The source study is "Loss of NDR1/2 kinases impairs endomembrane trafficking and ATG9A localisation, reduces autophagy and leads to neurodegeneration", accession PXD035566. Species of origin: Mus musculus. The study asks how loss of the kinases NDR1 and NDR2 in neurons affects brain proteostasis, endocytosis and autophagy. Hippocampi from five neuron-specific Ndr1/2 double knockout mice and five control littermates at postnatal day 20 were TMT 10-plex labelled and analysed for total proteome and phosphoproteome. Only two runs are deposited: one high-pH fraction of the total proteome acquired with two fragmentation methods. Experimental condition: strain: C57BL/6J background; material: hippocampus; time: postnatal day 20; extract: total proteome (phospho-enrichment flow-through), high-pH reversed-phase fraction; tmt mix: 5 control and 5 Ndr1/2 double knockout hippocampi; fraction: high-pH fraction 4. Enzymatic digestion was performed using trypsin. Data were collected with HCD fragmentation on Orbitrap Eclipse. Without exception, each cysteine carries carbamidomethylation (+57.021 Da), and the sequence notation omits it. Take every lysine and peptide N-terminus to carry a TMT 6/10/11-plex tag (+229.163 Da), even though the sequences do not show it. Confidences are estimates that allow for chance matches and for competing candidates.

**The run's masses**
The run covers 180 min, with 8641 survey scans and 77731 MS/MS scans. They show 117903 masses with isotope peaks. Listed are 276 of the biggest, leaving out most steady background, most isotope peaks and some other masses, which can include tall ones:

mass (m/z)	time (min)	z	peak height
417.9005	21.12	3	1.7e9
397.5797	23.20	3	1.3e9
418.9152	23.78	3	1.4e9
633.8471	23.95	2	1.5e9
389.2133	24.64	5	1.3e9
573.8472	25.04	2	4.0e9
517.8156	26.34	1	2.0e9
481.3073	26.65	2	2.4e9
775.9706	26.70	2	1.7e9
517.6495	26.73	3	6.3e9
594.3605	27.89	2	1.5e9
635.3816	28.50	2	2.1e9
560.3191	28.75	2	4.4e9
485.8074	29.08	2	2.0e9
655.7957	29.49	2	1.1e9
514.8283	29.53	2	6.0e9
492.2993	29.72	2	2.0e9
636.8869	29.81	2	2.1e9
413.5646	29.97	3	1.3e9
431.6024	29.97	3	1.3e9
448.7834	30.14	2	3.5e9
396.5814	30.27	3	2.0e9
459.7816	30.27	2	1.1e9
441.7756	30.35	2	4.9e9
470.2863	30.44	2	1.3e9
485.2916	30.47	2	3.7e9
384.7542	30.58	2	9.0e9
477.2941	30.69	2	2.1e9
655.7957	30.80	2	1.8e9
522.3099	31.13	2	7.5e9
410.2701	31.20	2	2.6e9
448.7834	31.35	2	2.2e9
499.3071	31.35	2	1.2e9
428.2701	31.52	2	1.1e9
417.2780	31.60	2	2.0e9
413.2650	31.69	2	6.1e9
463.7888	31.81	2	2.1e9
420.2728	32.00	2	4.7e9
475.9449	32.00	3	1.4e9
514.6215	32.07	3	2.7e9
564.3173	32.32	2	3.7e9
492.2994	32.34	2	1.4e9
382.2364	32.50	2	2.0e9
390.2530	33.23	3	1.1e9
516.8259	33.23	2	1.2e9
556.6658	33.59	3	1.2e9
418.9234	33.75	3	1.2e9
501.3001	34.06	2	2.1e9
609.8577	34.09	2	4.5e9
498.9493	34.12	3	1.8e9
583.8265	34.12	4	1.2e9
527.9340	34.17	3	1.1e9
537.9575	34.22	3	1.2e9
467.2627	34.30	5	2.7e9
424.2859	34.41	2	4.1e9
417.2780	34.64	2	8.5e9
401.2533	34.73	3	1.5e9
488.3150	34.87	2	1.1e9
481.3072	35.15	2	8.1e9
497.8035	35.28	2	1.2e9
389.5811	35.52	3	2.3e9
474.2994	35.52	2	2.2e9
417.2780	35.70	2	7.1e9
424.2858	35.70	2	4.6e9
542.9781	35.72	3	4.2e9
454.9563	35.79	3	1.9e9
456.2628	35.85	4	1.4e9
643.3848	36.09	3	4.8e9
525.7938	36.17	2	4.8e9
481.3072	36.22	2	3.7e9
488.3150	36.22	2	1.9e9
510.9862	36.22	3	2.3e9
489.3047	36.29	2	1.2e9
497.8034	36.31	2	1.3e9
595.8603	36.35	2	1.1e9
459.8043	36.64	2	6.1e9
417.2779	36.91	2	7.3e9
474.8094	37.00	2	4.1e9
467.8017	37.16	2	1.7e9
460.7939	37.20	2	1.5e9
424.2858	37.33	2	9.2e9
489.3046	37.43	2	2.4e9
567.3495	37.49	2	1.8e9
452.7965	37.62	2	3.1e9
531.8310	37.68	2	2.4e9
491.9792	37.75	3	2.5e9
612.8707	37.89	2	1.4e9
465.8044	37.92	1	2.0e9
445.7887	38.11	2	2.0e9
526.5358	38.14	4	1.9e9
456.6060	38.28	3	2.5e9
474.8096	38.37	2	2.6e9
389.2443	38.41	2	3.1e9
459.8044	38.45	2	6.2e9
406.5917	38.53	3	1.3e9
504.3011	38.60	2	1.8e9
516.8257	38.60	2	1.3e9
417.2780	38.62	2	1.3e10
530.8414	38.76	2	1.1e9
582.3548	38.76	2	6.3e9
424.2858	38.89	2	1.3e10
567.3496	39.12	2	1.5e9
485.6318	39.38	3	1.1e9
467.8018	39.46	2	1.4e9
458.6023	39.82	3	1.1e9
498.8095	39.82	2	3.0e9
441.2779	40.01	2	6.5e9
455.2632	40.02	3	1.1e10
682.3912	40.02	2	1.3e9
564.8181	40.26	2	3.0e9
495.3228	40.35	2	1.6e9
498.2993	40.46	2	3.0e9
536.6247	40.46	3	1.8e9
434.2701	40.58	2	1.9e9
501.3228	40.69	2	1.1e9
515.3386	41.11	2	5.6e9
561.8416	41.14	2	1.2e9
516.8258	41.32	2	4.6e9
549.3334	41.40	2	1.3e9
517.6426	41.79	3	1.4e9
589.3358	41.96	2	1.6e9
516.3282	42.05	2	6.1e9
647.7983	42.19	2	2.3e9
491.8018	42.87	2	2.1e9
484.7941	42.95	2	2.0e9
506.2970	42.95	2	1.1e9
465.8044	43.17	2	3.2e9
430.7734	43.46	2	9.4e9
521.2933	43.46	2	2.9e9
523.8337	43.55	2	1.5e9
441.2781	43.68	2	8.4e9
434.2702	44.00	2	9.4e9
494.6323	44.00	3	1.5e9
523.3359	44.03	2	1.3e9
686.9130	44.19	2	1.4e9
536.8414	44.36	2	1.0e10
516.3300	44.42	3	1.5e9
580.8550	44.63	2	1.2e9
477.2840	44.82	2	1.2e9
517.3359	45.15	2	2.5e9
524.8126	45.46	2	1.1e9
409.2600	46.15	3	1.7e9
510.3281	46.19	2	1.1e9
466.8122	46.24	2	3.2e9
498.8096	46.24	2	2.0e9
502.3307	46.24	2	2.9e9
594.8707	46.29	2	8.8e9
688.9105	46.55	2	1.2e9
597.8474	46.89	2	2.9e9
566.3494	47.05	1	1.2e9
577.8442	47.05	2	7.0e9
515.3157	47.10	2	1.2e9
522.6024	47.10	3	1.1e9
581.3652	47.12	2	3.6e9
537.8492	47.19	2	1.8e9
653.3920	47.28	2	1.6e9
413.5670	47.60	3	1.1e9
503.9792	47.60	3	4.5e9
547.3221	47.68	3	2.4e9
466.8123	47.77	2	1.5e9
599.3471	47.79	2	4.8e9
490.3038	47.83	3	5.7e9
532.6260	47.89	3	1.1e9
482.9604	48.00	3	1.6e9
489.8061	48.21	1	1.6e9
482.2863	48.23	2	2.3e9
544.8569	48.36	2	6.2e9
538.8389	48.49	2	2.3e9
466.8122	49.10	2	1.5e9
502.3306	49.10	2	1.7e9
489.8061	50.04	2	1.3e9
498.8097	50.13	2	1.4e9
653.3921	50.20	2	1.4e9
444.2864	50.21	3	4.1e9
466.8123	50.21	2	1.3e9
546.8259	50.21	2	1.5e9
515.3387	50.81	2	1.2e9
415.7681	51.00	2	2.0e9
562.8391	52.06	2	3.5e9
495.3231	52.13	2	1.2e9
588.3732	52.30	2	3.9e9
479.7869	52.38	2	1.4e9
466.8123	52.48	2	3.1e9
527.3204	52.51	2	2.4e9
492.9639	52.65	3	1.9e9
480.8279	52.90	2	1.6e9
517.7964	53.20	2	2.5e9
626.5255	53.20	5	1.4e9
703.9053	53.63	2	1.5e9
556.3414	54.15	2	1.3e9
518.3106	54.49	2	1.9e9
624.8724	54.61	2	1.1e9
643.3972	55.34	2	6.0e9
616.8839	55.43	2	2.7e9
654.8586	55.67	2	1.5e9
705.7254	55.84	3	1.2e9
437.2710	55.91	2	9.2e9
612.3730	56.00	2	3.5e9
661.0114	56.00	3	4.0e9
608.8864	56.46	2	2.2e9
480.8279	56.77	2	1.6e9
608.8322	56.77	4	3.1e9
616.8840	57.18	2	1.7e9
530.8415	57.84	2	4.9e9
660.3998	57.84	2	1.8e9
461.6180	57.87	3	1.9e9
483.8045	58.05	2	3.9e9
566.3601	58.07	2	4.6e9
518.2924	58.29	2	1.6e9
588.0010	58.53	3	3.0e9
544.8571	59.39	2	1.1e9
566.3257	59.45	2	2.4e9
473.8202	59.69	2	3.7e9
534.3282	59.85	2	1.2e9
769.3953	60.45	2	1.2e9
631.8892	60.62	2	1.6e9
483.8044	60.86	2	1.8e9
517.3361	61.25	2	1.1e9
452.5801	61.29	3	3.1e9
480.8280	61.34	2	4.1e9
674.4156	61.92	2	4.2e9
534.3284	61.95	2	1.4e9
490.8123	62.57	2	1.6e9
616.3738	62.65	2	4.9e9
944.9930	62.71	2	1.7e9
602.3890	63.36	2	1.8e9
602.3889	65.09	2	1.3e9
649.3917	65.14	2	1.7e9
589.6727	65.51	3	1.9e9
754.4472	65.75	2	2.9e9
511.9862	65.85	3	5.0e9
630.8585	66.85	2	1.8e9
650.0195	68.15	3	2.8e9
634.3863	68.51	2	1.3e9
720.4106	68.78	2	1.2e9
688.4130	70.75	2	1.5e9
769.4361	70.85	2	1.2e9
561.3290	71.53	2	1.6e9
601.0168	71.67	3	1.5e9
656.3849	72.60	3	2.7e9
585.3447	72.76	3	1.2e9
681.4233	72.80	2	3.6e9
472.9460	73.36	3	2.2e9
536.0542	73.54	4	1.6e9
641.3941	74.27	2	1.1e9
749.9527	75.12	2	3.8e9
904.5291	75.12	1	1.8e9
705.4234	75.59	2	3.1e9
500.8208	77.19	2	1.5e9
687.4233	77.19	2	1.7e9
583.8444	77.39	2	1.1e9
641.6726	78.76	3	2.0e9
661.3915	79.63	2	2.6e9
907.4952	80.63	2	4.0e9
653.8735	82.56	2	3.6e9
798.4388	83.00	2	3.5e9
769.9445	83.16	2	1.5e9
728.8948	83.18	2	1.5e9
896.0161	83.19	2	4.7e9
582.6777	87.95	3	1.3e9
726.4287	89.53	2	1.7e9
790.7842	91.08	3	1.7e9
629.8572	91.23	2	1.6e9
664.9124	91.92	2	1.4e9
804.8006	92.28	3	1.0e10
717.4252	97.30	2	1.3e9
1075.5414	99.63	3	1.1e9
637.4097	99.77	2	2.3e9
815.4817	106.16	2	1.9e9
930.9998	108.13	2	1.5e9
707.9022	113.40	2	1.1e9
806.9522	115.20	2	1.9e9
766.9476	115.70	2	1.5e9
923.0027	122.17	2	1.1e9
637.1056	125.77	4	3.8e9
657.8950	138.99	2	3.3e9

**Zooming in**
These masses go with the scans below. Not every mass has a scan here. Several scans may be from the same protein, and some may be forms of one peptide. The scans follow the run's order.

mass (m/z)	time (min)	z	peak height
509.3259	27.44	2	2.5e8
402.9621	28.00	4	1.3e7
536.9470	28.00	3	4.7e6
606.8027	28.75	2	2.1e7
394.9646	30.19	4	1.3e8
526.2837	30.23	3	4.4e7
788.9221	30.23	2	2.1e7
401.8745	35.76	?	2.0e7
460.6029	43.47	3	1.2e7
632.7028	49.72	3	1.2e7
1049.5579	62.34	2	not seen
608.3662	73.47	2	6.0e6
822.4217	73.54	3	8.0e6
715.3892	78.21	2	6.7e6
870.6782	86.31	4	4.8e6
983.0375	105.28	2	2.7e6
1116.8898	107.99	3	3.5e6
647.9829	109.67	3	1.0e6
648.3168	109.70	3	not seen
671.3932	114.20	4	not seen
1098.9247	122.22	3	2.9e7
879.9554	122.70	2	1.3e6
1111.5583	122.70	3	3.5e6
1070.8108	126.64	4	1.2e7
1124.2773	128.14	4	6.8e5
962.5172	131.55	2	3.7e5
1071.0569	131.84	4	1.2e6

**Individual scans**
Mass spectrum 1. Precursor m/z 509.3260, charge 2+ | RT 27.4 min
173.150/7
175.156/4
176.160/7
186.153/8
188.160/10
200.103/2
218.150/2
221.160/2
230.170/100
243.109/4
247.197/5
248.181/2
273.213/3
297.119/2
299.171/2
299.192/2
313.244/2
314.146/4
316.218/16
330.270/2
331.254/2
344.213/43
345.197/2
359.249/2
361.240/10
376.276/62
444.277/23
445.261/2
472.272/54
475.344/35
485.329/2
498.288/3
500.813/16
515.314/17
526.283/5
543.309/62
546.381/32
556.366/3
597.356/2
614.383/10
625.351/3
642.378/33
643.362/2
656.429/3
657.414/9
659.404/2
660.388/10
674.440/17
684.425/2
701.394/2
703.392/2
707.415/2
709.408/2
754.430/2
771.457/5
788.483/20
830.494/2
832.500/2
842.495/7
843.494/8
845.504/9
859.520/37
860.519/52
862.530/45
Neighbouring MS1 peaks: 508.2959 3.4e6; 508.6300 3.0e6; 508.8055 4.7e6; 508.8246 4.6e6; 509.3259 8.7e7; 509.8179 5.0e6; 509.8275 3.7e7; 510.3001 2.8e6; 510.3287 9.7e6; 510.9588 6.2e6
Identified fragments: no ion series assigned
First choice: unknown

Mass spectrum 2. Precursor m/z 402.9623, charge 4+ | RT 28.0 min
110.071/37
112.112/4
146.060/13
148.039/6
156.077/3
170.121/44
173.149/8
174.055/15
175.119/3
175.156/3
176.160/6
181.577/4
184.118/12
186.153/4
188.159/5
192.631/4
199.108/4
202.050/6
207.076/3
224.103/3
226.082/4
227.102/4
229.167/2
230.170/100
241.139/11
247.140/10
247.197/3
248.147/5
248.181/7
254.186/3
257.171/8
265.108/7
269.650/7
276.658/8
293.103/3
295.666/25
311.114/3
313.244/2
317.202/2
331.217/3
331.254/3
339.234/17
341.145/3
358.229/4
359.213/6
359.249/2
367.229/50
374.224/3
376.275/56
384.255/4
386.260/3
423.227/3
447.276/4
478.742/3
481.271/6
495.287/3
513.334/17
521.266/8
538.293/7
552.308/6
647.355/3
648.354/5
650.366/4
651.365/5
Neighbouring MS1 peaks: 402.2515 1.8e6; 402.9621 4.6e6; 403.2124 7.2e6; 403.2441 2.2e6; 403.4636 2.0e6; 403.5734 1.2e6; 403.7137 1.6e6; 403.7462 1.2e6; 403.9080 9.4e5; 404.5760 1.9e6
Identified fragments: y1 376.275; y2 513.334; y2²⁺ 257.171; y4²⁺ 423.227; b1 367.229; b1²⁺ 184.118; b2 481.271; b2²⁺ 241.139; b3 538.293; b3²⁺ 269.650; y1-NH3 359.249; y5-H2O²⁺ 478.742; b3-NH3 521.266; a1 339.234; internal PEN 341.145; imm(H) 110.071; intact tag 230.170
First choice: HNGPENW(diox)HK, probability 85%
Protein: Carbonic anhydrase 2 (Ca2, P00920)

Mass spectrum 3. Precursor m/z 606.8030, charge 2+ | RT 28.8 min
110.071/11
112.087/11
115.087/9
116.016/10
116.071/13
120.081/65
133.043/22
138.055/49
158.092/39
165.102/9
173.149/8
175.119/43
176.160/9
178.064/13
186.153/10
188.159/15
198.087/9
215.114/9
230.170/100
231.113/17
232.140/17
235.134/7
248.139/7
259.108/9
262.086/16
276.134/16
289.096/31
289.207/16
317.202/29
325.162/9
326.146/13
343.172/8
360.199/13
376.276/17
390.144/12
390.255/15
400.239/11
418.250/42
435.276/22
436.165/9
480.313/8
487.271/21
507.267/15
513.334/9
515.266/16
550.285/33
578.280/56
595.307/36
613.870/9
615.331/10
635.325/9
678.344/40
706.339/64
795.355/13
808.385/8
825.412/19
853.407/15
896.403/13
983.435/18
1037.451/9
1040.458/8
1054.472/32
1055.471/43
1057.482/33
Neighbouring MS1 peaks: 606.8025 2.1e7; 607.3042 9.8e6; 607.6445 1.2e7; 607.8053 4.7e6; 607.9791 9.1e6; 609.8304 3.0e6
Identified fragments: y1 175.119; y2 232.140; y3 360.199; y4 507.267; y5 635.325; y6 795.355; y7 896.403; b1 317.202; b2 418.250; b3 578.280; b4 706.339; b5 853.407; y1-NH3 158.092; y2-NH3 215.114; y3-NH3 343.172; b2-H2O 400.239; a1 289.207; a2 390.255; a3 550.285; a4 678.344; a5 825.412; internal TCQ 390.144; internal CQF 436.165; imm(R-NH3) 112.087; imm(F) 120.081; imm(C(cam)) 133.043; intact tag 230.170
First choice: STCQFQGR, probability 99%
Protein: Protein kinase C-binding protein NELL2 (Nell2, Q61220)

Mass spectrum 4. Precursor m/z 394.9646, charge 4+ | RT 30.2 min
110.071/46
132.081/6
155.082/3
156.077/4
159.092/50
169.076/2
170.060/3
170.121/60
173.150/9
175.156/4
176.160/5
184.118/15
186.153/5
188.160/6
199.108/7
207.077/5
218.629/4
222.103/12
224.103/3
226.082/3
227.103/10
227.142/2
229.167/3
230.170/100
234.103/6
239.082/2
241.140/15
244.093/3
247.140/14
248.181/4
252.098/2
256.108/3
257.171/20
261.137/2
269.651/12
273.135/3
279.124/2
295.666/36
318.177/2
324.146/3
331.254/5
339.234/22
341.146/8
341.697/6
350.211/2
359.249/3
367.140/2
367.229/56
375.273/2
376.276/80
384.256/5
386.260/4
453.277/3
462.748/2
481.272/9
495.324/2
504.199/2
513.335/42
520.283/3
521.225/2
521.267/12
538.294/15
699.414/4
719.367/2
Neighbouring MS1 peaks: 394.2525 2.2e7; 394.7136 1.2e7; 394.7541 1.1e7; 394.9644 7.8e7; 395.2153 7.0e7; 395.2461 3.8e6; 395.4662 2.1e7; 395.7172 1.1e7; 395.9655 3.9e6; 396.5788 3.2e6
Relative to scan 2, the neutral mass is about 31.99 Da lighter. Shared peaks include scan 2's b1²⁺, b2, b2²⁺, b3, b3²⁺, y1, y2 and y2²⁺.
Identified fragments: y1 376.276; y2 513.335; y2²⁺ 257.171; y3 699.414; y3²⁺ 350.211; y6²⁺ 520.283; b1 367.229; b1²⁺ 184.118; b2 481.272; b2²⁺ 241.140; b3 538.294; b3²⁺ 269.651; b4²⁺ 318.177; y1-NH3 359.249; y2-H2O 495.324; y3-NH3²⁺ 341.697; y5-H2O²⁺ 462.748; b3-NH3 521.267; b3-NH3²⁺ 261.137; a1 339.234; a2 453.277; internal GP 155.082; internal PE-CO 199.108; internal EN-H2O 226.082; internal PE 227.103; internal EN 244.093; internal WH 324.146; internal PEN 341.146; imm(H) 110.071; imm(W) 159.092; intact tag 230.170
First choice: HNGPENWHK, probability 99%
Protein: Carbonic anhydrase 2 (Ca2, P00920)

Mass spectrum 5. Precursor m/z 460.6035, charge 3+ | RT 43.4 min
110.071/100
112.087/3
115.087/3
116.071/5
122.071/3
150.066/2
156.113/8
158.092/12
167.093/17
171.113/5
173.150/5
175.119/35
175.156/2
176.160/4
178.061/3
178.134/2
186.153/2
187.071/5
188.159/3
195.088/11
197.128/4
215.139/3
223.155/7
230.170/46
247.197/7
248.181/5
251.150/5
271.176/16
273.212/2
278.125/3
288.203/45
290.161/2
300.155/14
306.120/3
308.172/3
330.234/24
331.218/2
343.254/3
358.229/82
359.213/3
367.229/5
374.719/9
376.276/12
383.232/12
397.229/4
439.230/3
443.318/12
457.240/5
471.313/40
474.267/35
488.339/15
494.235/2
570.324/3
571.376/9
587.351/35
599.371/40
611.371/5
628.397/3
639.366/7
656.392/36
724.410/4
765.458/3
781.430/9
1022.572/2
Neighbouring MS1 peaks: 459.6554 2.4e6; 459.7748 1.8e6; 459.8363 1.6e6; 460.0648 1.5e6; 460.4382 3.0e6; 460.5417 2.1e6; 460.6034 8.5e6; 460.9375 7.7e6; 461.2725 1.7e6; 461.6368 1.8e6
Identified fragments: y1 175.119; y2 288.203; y4 474.267; y5 587.351; y6 724.410; y7 781.430; y9 1022.572; b1 358.229; b2 471.313; b3 599.371; b4 656.392; b5²⁺ 397.229; y1-NH3 158.092; y2-NH3 271.176; y4-NH3 457.240; y5-NH3 570.324; b4-NH3 639.366; a1 330.234; a2 443.318; a3 571.376; a4 628.397; internal GH-CO 167.093; internal LG 171.113; internal GE 187.071; internal GH 195.088; internal HL-CO 223.155; internal HL 251.150; internal LGE 300.155; internal GHL 308.172; imm(H) 110.071; imm(R-NH3) 112.087; intact tag 230.170
First choice: QLQGHLGEIR, probability 99%
Protein: Coiled-coil domain-containing protein 85B (Ccdc85b, Q6PDY0)

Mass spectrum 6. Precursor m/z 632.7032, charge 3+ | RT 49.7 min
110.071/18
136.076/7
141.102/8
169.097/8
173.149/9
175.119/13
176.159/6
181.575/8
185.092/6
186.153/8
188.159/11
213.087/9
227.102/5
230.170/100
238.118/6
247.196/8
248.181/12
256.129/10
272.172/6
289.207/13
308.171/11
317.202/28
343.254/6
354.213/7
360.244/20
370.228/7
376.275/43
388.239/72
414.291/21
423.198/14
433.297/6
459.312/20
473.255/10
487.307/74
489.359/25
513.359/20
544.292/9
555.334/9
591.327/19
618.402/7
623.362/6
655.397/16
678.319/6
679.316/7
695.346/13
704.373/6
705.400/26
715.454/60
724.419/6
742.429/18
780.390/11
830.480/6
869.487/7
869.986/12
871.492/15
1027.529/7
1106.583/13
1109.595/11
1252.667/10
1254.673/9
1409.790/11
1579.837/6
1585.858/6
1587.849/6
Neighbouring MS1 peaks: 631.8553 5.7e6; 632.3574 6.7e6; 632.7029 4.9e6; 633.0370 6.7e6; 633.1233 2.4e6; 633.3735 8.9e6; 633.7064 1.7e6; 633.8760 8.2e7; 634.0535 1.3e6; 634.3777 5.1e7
Identified fragments: y1 376.275; y2 489.359; y3 618.402; y4 715.454; y5 830.480; y11 1409.790; y11²⁺ 705.400; b1 317.202; b2 388.239; b3 487.307; b5 655.397; b6 742.429; b10²⁺ 591.327; b12²⁺ 704.373; b2-H2O 370.228; b6-H2O 724.419; a1 289.207; a2 360.244; a3 459.312; internal PA-CO 141.102; internal PA 169.097; internal SP 185.092; internal DP 213.087; internal PE 227.102; internal PAS-H2O 238.118; internal PAS 256.129; intact tag 230.170
First choice: SAVPASPARDPELK, probability 99%
Protein: Distal membrane-arm assembly complex protein 1 (Dmac1, Q9CQ00)

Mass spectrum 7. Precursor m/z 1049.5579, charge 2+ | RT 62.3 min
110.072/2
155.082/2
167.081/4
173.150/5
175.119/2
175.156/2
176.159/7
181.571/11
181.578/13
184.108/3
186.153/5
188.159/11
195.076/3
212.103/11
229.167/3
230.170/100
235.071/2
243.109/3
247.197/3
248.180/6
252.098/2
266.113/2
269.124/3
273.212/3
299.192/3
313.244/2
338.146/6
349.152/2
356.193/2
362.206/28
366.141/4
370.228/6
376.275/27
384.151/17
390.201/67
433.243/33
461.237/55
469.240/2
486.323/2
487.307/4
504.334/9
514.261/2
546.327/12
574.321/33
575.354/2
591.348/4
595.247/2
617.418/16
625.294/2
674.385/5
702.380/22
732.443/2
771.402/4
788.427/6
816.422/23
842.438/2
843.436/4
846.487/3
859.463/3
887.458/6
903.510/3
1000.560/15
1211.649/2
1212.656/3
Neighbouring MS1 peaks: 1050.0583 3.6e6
Identified fragments: y1 376.275; y2 504.334; y3 617.418; y4 732.443; y6 846.487; y7 903.510; y8 1000.560; y10 1211.649; b1 390.201; b2 461.237; b3 574.321; b4 702.380; b5 816.422; b6 887.458; y2-H2O 486.323; y2-NH3 487.307; a1 362.206; a2 433.243; a3 546.327; a4 674.385; a5 788.427; a6 859.463; internal PG 155.082; internal PN-CO 184.108; internal PN 212.103; internal QN 243.109; internal NPG 269.124; internal IQN 356.193; internal PGGGD 384.151; intact tag 230.170
First choice: CAIQNAPNPGGGDLQK, probability 99%
Protein: Iron-responsive element-binding protein 2 (Ireb2, Q811J3)

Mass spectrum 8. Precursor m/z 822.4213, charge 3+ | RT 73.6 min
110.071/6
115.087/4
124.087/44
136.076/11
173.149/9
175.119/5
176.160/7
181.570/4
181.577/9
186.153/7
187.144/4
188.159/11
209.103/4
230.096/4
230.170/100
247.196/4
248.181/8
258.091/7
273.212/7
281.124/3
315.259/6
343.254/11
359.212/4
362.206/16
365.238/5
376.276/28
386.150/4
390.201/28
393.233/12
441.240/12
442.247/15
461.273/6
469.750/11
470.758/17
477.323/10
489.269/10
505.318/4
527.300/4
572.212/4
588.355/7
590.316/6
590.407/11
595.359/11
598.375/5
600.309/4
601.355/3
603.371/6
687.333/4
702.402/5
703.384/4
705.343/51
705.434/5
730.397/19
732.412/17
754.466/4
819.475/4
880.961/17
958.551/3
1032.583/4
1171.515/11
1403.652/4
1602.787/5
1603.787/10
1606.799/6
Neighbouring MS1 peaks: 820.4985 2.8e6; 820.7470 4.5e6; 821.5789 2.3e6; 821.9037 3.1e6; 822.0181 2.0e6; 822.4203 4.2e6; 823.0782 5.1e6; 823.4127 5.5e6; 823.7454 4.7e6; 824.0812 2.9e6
Identified fragments: y1 376.276; y2 477.323; y3 590.407; y4 705.434; y5 819.475; y8²⁺ 595.359; y13²⁺ 880.961; b1 390.201; b2 489.269; b3 590.316; b4 705.343; y6-NH3 958.551; b4-H2O 687.333; a1 362.206; a2 461.273; internal PCQ 386.150; internal PCQAD 572.212; intact tag 230.170
First choice: CVTDPCQADTIRNDITK, probability 99%
Protein: Protein kinase C-binding protein NELL2 (Nell2, Q61220)

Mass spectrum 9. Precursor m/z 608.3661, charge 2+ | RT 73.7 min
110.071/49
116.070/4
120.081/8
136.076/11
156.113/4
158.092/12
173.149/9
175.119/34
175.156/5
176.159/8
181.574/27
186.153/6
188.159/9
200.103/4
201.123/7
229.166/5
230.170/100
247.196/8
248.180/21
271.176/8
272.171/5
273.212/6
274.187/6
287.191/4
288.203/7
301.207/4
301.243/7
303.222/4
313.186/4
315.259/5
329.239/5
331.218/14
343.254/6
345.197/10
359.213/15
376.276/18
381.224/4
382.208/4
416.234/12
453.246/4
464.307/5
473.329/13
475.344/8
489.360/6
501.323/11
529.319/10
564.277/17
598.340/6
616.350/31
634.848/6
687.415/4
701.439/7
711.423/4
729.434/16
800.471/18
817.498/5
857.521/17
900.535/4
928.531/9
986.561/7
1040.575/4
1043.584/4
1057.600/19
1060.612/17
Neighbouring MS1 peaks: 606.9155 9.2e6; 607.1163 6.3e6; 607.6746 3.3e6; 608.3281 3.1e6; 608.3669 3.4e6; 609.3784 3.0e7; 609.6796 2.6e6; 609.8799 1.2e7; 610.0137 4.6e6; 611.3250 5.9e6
Identified fragments: y1 175.119; y2 288.203; y6 687.415; y8 857.521; b1 359.213; b2 416.234; b3 529.319; b4 616.350; b5 729.434; b6 800.471; b7 928.531; y1-NH3 158.092; y2-NH3 271.176; b4-H2O 598.340; b5-H2O 711.423; a1 331.218; a3 501.323; a5 701.439; a7 900.535; internal IAQ 313.186; intact tag 230.170
First choice: EGISIAQIR, probability 99%
Protein: Transcription termination factor 2, mitochondrial (Mterf2, Q8BKY8)

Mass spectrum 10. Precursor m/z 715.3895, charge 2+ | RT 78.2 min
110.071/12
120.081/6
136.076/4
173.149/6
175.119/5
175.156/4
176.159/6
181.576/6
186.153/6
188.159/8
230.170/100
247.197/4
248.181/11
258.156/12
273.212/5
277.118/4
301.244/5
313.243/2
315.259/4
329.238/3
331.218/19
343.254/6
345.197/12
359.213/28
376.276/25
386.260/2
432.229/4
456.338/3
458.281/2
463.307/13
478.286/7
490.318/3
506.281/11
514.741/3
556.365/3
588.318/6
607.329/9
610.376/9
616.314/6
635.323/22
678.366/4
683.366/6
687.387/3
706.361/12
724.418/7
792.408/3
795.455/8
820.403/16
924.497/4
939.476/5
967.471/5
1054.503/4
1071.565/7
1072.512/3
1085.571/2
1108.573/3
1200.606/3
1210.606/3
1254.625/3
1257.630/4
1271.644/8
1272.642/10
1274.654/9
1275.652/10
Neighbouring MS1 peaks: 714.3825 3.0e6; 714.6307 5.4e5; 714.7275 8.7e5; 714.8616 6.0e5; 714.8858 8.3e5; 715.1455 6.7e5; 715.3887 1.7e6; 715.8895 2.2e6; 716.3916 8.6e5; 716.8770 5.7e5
Identified fragments: y1 376.276; y2 463.307; y3 610.376; y4 724.418; y5 795.455; y6 924.497; y7 1071.565; b1 359.213; b2 506.281; b3 635.323; b4 706.361; b5 820.403; b6 967.471; b7 1054.503; a1 331.218; a2 478.286; a3 607.329; a4 678.366; a5 792.408; a6 939.476; imm(F) 120.081; intact tag 230.170
First choice: EFEANFSK, probability 99%
Protein: Transcription termination factor 2, mitochondrial (Mterf2, Q8BKY8)

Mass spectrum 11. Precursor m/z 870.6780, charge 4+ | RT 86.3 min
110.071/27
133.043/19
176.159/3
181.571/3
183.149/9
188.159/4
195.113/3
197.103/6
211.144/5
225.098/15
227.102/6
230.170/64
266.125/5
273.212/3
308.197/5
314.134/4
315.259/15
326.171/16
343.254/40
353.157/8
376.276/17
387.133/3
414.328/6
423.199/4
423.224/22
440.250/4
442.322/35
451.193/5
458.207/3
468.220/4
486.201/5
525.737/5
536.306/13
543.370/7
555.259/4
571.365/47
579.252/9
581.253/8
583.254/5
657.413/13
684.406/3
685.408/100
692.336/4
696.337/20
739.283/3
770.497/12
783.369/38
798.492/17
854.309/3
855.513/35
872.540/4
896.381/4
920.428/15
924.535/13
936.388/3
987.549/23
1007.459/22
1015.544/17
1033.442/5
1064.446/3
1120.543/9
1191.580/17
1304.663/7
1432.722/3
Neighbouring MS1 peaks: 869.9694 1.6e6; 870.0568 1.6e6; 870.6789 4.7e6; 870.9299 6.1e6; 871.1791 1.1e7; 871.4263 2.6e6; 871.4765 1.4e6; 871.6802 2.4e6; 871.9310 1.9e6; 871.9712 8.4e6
Identified fragments: y1 376.276; y2 536.306; y3 696.337; y4 783.369; y5 920.428; y6 1007.459; y7 1120.543; y8 1191.580; y9 1304.663; y10 1432.722; b1 343.254; b2 442.322; b3 571.365; b4 685.408; b5 798.492; b6 855.513; b7 1015.544; a1 315.259; a2 414.328; a3 543.370; a4 657.413; a5 770.497; a7 987.549; internal PL-CO 183.149; internal PP 195.113; internal SH-CO 197.103; internal PL 211.144; internal SH 225.098; internal PE 227.102; internal HQ 266.125; internal PPL 308.197; internal PES 314.134; internal PLD 326.171; internal SHQ 353.157; internal CPE 387.133; internal PPLD 423.224; internal PESH 451.193; internal PLDC 486.201; internal PESHQ 579.252; internal PPLDC 583.254; internal PESHQI 692.336; imm(H) 110.071; imm(C(cam)) 133.043; intact tag 230.170
First choice: LVENIGCPPLDCPESHQIALSHSCCK, probability 99%
Protein: Protein kinase C-binding protein NELL2 (Nell2, Q61220)

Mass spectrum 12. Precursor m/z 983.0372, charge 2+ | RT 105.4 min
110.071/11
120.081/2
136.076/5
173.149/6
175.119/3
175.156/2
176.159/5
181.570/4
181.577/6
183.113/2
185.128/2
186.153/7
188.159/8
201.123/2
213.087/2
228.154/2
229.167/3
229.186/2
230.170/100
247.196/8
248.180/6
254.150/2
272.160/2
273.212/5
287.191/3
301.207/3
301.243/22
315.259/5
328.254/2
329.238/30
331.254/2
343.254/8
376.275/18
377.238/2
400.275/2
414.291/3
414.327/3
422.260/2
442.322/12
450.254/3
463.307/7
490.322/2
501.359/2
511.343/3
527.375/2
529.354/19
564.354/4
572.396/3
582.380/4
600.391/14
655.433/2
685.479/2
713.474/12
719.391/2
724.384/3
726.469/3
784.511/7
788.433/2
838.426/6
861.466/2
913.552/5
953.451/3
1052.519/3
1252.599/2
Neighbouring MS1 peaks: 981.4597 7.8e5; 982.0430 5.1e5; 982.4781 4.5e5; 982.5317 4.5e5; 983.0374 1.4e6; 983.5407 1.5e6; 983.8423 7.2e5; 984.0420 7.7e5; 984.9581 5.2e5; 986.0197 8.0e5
Identified fragments: y1 376.275; y2 463.307; y3 564.354; y4 724.384; y5 838.426; y6 953.451; y7 1052.519; y9 1252.599; b1 329.238; b2 442.322; b3 529.354; b4 600.391; b5 713.474; b6 784.511; b7 913.552; b3-H2O 511.343; b4-H2O 582.380; a1 301.243; a2 414.327; a3 501.359; a4 572.396; a5 685.479; internal IS-H2O 183.113; internal AL 185.128; internal IS 201.123; internal ISA-H2O 254.150; internal ISA 272.160; intact tag 230.170
First choice: VISALAEVDNCTSK, probability 99%
Protein: Kinesin-like protein KIF1B (Kif1b, Q60575)

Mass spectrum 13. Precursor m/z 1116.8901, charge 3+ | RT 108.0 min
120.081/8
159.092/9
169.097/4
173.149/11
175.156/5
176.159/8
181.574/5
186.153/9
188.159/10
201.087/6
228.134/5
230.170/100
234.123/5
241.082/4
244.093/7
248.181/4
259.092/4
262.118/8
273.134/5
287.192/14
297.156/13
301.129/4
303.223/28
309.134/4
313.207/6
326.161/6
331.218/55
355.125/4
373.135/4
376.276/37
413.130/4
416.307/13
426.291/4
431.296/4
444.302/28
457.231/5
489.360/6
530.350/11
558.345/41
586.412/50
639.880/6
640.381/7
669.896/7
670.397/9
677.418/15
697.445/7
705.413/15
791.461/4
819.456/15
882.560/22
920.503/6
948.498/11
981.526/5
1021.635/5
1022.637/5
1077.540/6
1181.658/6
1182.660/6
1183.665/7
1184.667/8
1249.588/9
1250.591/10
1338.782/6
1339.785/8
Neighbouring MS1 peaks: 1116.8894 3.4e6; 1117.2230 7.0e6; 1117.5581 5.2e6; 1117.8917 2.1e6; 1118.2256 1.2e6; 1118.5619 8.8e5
Identified fragments: y1 376.276; y2 489.360; y3 586.412; y6 882.560; y9 1338.782; y9²⁺ 669.896; b1 331.218; b2 444.302; b3 558.345; b4 705.413; b5 819.456; b6 948.498; b7 1077.540; b9 1249.588; y4-NH3 697.445; y7-NH3 1021.635; b2-H2O 426.291; a1 303.223; a2 416.307; a3 530.350; a4 677.418; a5 791.461; a6 920.503; internal PA 169.097; internal AE 201.087; internal LN 228.134; internal NF-CO 234.123; internal EE-H2O 241.082; internal NE 244.093; internal EE 259.092; internal NF 262.118; internal NW-CO 273.134; internal PAQ 297.156; internal NW 301.129; internal NEE-H2O 355.125; internal NEE 373.135; internal NWR 457.231; imm(F) 120.081; imm(W) 159.092; intact tag 230.170; y9²⁺ M+1 670.397; y7-NH3 M+1 1022.637; b9 M+1 1250.591; y9 M+1 1339.785
First choice: TLNFNEEGDAEEAM(ox)VDNWRPAQPLK, probability 99%
Protein: Carbonic anhydrase 2 (Ca2, P00920)

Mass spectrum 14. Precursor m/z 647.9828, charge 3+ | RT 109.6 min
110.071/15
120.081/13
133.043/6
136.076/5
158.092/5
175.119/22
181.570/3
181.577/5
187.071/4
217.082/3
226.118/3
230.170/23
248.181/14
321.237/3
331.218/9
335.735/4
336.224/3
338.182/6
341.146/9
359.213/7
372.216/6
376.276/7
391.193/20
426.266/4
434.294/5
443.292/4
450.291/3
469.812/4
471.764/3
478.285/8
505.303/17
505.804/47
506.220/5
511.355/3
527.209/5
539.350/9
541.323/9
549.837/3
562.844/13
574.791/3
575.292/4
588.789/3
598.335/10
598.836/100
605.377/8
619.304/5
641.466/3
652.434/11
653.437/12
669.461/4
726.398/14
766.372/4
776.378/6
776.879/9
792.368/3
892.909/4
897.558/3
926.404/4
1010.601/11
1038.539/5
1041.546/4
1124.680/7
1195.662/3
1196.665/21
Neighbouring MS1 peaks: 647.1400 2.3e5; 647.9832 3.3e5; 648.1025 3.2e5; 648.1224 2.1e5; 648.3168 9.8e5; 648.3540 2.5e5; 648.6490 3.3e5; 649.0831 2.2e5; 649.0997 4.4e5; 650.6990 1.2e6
Identified fragments: y1 175.119; y3 391.193; y4 506.220; y5 619.304; y6 766.372; y7 926.404; y12²⁺ 792.368; b1 359.213; b4²⁺ 372.216; b7²⁺ 588.789; b10²⁺ 776.378; y1-NH3 158.092; b4-NH3 726.398; a1 331.218; imm(F) 120.081; imm(C(cam)) 133.043; intact tag 230.170; b10²⁺ M+1 776.879
First choice: ELRDLCCFLDSER, probability 99%
Protein: Coiled-coil domain-containing protein 85B (Ccdc85b, Q6PDY0)

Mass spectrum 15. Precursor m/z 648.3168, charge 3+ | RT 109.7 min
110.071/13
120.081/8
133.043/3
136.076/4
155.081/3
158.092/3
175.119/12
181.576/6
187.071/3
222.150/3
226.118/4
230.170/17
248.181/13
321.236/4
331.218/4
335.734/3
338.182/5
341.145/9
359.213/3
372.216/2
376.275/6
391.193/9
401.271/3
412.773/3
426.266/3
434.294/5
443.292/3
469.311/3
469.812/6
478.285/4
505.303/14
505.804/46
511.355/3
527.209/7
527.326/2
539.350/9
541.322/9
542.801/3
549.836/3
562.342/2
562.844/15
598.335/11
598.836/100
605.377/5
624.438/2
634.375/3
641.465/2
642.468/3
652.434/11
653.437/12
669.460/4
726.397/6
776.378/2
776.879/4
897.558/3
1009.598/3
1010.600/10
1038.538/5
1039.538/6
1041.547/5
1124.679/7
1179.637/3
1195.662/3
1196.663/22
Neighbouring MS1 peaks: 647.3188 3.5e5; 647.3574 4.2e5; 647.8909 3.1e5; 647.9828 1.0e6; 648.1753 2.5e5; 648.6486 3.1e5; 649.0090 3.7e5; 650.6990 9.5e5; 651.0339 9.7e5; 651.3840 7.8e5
Identified fragments: y1 175.119; y3 391.193; b1 359.213; b4²⁺ 372.216; b10²⁺ 776.378; y1-NH3 158.092; b4-NH3 726.397; a1 331.218; imm(F) 120.081; imm(C(cam)) 133.043; intact tag 230.170; b10²⁺ M+1 776.879
First choice: ELRDLCCFLDSER selected as M+1, probability 45%
Protein: Coiled-coil domain-containing protein 85B (Ccdc85b, Q6PDY0), if the peptide is right

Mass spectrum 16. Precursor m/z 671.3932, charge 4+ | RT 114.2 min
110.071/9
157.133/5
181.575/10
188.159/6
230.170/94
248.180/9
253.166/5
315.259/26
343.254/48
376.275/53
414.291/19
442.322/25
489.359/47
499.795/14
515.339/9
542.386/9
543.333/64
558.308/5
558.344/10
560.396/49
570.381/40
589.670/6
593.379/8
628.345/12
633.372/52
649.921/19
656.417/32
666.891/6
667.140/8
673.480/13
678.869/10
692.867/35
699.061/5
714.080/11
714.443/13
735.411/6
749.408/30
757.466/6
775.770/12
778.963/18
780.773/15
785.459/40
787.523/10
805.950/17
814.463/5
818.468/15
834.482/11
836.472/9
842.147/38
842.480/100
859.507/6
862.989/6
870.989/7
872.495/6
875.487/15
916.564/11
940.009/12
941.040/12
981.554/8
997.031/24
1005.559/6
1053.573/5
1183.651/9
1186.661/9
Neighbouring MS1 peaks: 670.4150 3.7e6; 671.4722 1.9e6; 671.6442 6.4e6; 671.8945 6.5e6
Identified fragments: y1 376.275; y2 489.359; y3 560.396; y4 673.480; y5 787.523; y6 916.564; y8²⁺ 593.379; y9²⁺ 649.921; y10²⁺ 714.443; y11²⁺ 778.963; y14³⁺ 633.372; y16³⁺ 714.080; y18³⁺ 780.773; b1 343.254; b2 414.291; b3 543.333; b4 656.417; b5 785.459; b6 842.480; b7²⁺ 499.795; b9²⁺ 628.345; b10²⁺ 692.867; b11²⁺ 749.408; b12²⁺ 805.950; b13³⁺ 589.670; y3-H2O 542.386; y12-NH3²⁺ 834.482; y14-NH3²⁺ 941.040; b7-NH3 981.554; b13-NH3²⁺ 875.487; b14-NH3²⁺ 940.009; b15-NH3²⁺ 997.031; b16-NH3²⁺ 1053.573; a1 315.259; a3 515.339; a5 757.466; precursor-H2O⁴⁺ 666.891; precursor-NH3⁴⁺ 667.140; intact tag 230.170
First choice: LAELEGRQEELLRENLALK, probability 99%
Protein: Coiled-coil domain-containing protein 85B (Ccdc85b, Q6PDY0)

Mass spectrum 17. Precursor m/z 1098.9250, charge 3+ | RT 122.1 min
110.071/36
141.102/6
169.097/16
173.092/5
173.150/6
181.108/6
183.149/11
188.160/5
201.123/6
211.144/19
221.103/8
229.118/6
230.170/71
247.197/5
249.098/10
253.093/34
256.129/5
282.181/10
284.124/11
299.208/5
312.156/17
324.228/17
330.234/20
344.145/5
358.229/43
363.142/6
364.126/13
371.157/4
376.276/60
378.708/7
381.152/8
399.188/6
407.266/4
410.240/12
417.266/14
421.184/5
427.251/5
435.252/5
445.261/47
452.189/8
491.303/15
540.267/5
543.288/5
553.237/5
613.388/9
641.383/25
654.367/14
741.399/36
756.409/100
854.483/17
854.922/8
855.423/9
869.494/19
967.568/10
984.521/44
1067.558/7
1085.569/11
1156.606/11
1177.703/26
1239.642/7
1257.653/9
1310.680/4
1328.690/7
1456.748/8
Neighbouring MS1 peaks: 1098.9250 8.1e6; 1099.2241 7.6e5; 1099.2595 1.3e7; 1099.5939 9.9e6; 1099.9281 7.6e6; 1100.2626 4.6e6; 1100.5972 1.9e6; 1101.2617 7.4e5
Identified fragments: y1 376.276; y2 491.303; y3 654.367; y4 741.399; y5 854.483; y6 967.568; y8 1177.703; b1 358.229; b2 445.261; b4 641.383; b5 756.409; b6 869.494; b7 984.521; b8 1085.569; b9 1156.606; b10 1257.653; b11 1328.690; b12 1456.748; b14²⁺ 854.922; b2-H2O 427.251; b8-H2O 1067.558; b10-H2O 1239.642; b11-H2O 1310.680; a1 330.234; a2 417.266; a4 613.388; internal PA-CO 141.102; internal PA 169.097; internal TA 173.092; internal PL-CO 183.149; internal IS 201.123; internal PL 211.144; internal DI 229.118; internal HD 253.093; internal PAL 282.181; internal DPA 284.124; internal PVD 312.156; internal PLL 324.228; internal DID 344.145; internal QHD 381.152; internal SPVD 399.188; internal PALQ 410.240; internal HDPA 421.184; internal AQHD 452.189; internal PVDID 540.267; imm(H) 110.071; intact tag 230.170; b14²⁺ M+1 855.423
First choice: QSPVDIDTATAQHDPALQPLLISYDK, probability 99%
Protein: Carbonic anhydrase 2 (Ca2, P00920)

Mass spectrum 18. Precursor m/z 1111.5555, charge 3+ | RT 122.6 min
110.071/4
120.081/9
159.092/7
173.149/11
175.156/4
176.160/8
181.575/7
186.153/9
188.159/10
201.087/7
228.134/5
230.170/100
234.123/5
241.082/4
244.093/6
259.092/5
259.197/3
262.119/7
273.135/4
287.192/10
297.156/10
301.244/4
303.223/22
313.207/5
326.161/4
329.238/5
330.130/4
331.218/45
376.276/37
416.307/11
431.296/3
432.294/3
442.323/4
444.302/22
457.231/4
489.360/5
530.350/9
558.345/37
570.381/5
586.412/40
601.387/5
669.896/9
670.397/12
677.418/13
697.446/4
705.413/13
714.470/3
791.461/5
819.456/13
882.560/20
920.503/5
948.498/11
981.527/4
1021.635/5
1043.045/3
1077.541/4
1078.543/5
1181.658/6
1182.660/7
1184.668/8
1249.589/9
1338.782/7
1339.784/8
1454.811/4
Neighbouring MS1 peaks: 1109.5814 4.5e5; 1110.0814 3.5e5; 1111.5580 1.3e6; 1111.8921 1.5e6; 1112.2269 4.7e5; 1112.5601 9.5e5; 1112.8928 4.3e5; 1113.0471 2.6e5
Relative to scan 13, this peptide measures about 16.00 Da lighter. The peaks in common include that scan's b7, b9, y1, y2, y3, y6, y9 and y9²⁺.
Identified fragments: y1 376.276; y2 489.360; y3 586.412; y4 714.470; y6 882.560; y9 1338.782; y9²⁺ 669.896; b1 331.218; b2 444.302; b3 558.345; b4 705.413; b5 819.456; b6 948.498; b7 1077.541; b9 1249.589; y4-NH3 697.446; y7-NH3 1021.635; a1 303.223; a2 416.307; a3 530.350; a4 677.418; a5 791.461; a6 920.503; internal AE 201.087; internal LN 228.134; internal NF-CO 234.123; internal EE-H2O 241.082; internal NE 244.093; internal EE 259.092; internal NF 262.119; internal PAQ 297.156; internal AEE 330.130; internal NWR 457.231; imm(F) 120.081; imm(W) 159.092; intact tag 230.170; y9²⁺ M+1 670.397; b7 M+1 1078.543; y9 M+1 1339.784
First choice: TLNFNEEGDAEEAMVDNWRPAQPLK, probability 99%
Protein: Carbonic anhydrase 2 (Ca2, P00920)

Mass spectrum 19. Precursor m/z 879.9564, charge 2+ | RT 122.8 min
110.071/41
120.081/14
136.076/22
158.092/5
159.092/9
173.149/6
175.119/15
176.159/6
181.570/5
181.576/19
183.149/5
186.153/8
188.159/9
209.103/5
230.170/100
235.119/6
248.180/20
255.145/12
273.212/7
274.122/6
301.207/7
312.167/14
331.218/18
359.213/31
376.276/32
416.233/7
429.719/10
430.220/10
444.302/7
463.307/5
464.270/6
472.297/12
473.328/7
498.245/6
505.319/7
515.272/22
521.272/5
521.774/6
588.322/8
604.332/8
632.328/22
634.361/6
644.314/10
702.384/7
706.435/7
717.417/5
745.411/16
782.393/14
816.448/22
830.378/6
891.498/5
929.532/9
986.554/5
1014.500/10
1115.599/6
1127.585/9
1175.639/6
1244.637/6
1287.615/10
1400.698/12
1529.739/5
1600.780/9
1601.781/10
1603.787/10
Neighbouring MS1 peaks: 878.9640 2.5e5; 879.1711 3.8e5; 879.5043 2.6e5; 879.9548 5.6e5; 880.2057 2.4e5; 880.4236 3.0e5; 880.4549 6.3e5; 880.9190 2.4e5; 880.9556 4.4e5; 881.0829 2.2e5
Identified fragments: y1 175.119; y4 515.272; y5 644.314; y7 830.378; y9 1014.500; y10 1127.585; y11 1287.615; y12 1400.698; b1 359.213; b2 472.297; b3 632.328; b4 745.411; b5 816.448; b6 929.532; b7 986.554; b8 1115.599; b9 1244.637; y1-NH3 158.092; y2-NH3 255.145; y3-NH3 312.167; y4-NH3 498.245; a1 331.218; a2 444.302; a3 604.332; a4 717.417; imm(W) 159.092; intact tag 230.170
First choice: ELCLALGEEWGPR, probability 99%
Protein: Coiled-coil domain-containing protein 85B (Ccdc85b, Q6PDY0)

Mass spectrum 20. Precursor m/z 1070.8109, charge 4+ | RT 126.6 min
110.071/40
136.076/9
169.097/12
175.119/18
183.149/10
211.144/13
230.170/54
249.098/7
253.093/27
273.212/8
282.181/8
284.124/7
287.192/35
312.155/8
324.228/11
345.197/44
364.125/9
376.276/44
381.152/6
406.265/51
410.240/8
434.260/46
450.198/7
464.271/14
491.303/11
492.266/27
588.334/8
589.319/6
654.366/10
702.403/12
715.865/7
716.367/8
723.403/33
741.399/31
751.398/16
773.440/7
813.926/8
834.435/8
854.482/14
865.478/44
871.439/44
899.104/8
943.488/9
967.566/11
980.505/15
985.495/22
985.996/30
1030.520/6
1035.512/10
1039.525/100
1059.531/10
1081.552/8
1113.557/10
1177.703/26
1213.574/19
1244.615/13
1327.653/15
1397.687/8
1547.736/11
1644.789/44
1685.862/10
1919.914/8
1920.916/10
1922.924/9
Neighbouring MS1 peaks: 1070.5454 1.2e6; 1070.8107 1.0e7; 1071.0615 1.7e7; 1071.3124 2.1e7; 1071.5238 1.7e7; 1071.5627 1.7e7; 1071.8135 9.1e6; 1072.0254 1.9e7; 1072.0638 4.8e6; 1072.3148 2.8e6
Against scan 17, this peptide measures about 985.46 Da heavier. Recurring here: that scan's y1, y2, y3, y4, y5, y6 and y8.
Identified fragments: y1 376.276; y2 491.303; y3 654.366; y4 741.399; y5 854.482; y6 967.566; y8 1177.703; b1 345.197; b2 492.266; b3 589.319; b4 702.403; b5 773.440; b8 1059.531; b11²⁺ 715.865; b13²⁺ 813.926; b14²⁺ 871.439; b16²⁺ 985.495; b19-NH3²⁺ 1113.557; a2 464.271; internal PIA 282.181; internal DPA 284.124; internal PVD 312.155; internal PLL 324.228; internal QHD 381.152; internal PALQ 410.240; imm(H) 110.071; imm(Y) 136.076; intact tag 230.170; b11²⁺ M+1 716.367; b16²⁺ M+1 985.996
First choice: DFPIANGDRQSPVDIDTATAQHDPALQPLLISYDK, probability 99%
Protein: Carbonic anhydrase 2 (Ca2, P00920)
Likely co-fragmented peptide: GFPGYM(ox)YTDLATIYER (2+, m/z 1071.52): y1 175.119; b2 434.260; b4 588.334; b5 751.398; y7 865.478; y8 980.505; y9 1081.552; y10 1244.615

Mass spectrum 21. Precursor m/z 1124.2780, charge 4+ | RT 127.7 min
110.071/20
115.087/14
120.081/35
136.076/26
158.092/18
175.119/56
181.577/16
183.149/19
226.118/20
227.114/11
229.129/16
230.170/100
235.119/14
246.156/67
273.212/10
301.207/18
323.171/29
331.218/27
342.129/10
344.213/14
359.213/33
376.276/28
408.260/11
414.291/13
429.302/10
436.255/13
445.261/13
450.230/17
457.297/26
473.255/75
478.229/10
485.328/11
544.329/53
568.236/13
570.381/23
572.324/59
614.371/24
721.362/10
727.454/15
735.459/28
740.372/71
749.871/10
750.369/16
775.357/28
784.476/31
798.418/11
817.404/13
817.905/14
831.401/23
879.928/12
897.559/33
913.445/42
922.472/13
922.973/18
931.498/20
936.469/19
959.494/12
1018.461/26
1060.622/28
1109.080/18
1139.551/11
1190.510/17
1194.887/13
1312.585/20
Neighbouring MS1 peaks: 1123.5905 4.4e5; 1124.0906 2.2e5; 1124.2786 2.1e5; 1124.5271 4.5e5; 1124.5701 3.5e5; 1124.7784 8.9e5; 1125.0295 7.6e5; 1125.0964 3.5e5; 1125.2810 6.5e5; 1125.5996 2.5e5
Identified fragments: y1 175.119; y2 246.156; y6 740.372; y8 1018.461; y10 1190.510; b1 359.213; b2 473.255; b3 572.324; b5 798.418; b6 913.445; b11²⁺ 721.362; b12²⁺ 749.871; b13²⁺ 831.401; b14²⁺ 879.928; b15²⁺ 936.469; y1-NH3 158.092; y2-NH3 229.129; b8-NH3 1139.551; a1 331.218; a2 445.261; a3 544.329; internal PQ 226.118; internal PPQ 323.171; internal PED 342.129; internal LPPQ 436.255; imm(F) 120.081; imm(Y) 136.076; intact tag 230.170; b12²⁺ M+1 750.369
First choice: ENVPEDSRPSTGYPLPPQIFNECQYRGDYDAFFEAR, probability 90%
Protein: Adapter Sh3bgrl (Sh3bgrl, Q9JJU8)

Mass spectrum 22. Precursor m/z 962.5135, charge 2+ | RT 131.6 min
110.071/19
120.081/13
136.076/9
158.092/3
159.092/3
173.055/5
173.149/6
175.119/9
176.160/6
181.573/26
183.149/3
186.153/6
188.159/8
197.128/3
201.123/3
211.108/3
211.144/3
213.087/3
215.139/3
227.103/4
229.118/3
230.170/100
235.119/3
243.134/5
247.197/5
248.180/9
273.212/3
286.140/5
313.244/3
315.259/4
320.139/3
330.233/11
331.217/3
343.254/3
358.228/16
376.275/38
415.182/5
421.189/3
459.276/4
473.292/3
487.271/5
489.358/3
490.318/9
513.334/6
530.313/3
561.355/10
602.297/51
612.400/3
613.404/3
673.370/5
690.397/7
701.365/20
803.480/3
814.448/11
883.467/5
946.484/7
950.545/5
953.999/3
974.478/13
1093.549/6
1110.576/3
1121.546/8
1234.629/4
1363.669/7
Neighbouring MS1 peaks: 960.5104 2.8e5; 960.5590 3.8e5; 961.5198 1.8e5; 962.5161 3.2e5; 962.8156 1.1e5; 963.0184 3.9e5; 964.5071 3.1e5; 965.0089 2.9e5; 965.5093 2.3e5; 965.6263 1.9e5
Identified fragments: y1 376.275; y2 490.318; y3 561.355; y4 690.397; y5 803.480; y6 950.545; y7 1110.576; b1 358.228; b2 487.271; b3 602.297; b4 701.365; b5 814.448; b6 974.478; b7 1121.546; b8 1234.629; b9 1363.669; y2-NH3 473.292; y4-NH3 673.370; y7-NH3 1093.549; a1 330.233; a2 459.276; a6 946.484; precursor-NH3²⁺ 953.999; internal LE-CO 215.139; internal LE 243.134; internal LCF 421.189; imm(F) 120.081; intact tag 230.170
First choice: QQ(deam)DVLCFLEANK, probability 98%
Protein: Adapter Sh3bgrl (Sh3bgrl, Q9JJU8)

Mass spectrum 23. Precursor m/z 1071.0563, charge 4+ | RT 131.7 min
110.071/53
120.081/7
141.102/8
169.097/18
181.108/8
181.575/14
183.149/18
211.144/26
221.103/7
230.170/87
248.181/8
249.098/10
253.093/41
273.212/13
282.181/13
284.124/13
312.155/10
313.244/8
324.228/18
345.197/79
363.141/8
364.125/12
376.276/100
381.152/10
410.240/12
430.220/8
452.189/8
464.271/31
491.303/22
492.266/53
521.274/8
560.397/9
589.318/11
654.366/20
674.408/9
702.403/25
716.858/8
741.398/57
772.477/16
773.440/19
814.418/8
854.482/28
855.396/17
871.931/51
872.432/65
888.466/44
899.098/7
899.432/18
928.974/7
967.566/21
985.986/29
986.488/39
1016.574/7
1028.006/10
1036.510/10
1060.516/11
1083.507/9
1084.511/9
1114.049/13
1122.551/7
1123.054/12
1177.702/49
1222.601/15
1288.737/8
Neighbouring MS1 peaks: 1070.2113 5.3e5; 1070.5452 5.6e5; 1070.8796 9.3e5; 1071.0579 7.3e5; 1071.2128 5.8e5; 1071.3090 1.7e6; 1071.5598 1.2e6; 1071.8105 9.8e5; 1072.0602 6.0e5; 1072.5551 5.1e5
Against scan 20, this peptide measures about 0.98 Da heavier. The peaks in common include that scan's b5, y1, y2, y3, y4, y5, y6 and y8. Shifted by that mass, divided by the ion's charge: that scan's b8 to 1060.516, b13²⁺ to 814.418, b14²⁺ to 871.931, b16²⁺ to 985.986.
Identified fragments: y1 376.276; y2 491.303; y3 654.366; y4 741.398; y5 854.482; y6 967.566; y8 1177.702; b1 345.197; b2 492.266; b3 589.318; b4 702.403; b5 773.440; b6 888.466; b8 1060.516; b13²⁺ 814.418; b14²⁺ 871.931; b16²⁺ 985.986; b17²⁺ 1036.510; b19²⁺ 1122.551; b23³⁺ 899.098; y9-NH3 1288.737; b17-NH3²⁺ 1028.006; b19-NH3²⁺ 1114.049; a2 464.271; a4 674.408; internal PA-CO 141.102; internal PA 169.097; internal PI-CO 183.149; internal PI 211.144; internal HD 253.093; internal PIA 282.181; internal DPA 284.124; internal PVD 312.155; internal PLL 324.228; internal QHD 381.152; internal PALQ 410.240; internal AQHD 452.189; imm(H) 110.071; imm(F) 120.081; intact tag 230.170; b14²⁺ M+1 872.432; b23³⁺ M+1 899.432; b16²⁺ M+1 986.488; b19²⁺ M+1 1123.054
First choice: DFPIAN(deam)GDRQSPVDIDTATAQHDPALQPLLISYDK, probability 99%
Protein: Carbonic anhydrase 2 (Ca2, P00920)

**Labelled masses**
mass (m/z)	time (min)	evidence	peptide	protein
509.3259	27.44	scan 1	not assigned	-
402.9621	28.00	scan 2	HNGPENW(diox)HK	Ca2
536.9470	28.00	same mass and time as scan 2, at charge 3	HNGPENW(diox)HK	Ca2
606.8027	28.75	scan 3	STCQFQGR	Nell2
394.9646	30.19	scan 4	HNGPENWHK	Ca2
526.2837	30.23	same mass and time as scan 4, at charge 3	HNGPENWHK	Ca2
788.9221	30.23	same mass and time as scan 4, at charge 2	HNGPENWHK	Ca2
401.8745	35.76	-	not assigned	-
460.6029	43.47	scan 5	QLQGHLGEIR	Ccdc85b
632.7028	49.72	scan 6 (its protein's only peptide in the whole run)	SAVPASPARDPELK	Dmac1 (rests on one peptide)
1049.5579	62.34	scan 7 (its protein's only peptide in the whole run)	CAIQNAPNPGGGDLQK	Ireb2 (rests on one peptide)
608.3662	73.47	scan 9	EGISIAQIR	Mterf2
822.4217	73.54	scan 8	CVTDPCQADTIRNDITK	Nell2
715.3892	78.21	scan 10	EFEANFSK	Mterf2
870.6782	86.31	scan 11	LVENIGCPPLDCPESHQIALSHSCCK	Nell2
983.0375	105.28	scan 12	VISALAEVDNCTSK	Kif1b
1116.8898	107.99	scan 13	TLNFNEEGDAEEAM(ox)VDNWRPAQPLK	Ca2
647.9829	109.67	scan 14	ELRDLCCFLDSER	Ccdc85b
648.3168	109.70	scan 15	ELRDLCCFLDSER selected as M+1 (only a guess)	Ccdc85b, if the peptide is right
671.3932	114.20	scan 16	LAELEGRQEELLRENLALK	Ccdc85b
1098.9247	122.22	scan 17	QSPVDIDTATAQHDPALQPLLISYDK	Ca2
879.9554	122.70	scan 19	ELCLALGEEWGPR	Ccdc85b
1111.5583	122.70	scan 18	TLNFNEEGDAEEAMVDNWRPAQPLK	Ca2
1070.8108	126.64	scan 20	DFPIANGDRQSPVDIDTATAQHDPALQPLLISYDK	Ca2
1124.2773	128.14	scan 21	ENVPEDSRPSTGYPLPPQIFNECQYRGDYDAFFEAR	Sh3bgrl
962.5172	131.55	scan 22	QQ(deam)DVLCFLEANK	Sh3bgrl
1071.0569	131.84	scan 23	DFPIAN(deam)GDRQSPVDIDTATAQHDPALQPLLISYDK	Ca2

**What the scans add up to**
- Scans 2, 4, 13, 17, 18, 20 and 23: 4 peptides of Carbonic anhydrase 2 (Ca2, P00920). These scans cover residues 10-53 and 227-251 of its 260 residues.
- Scans 3, 8 and 11: 3 peptides of Protein kinase C-binding protein NELL2 (Nell2, Q61220). These scans cover residues 335-342, 371-396 and 758-774 of its 819 residues.
- Scans 5, 14, 16 and 19: 4 peptides of Coiled-coil domain-containing protein 85B (Ccdc85b, Q6PDY0). These scans cover residues 52-61, 76-88 and 120-151 of its 202 residues. Scan 15 may belong here too.
- Scans 9 and 10: 2 peptides of Transcription termination factor 2, mitochondrial (Mterf2, Q8BKY8). These scans cover residues 309-317 and 358-365 of its 385 residues.
- Scans 21 and 22: 2 peptides of Adapter Sh3bgrl (Sh3bgrl, Q9JJU8). These scans cover residues 20-31 and 51-86 of its 114 residues.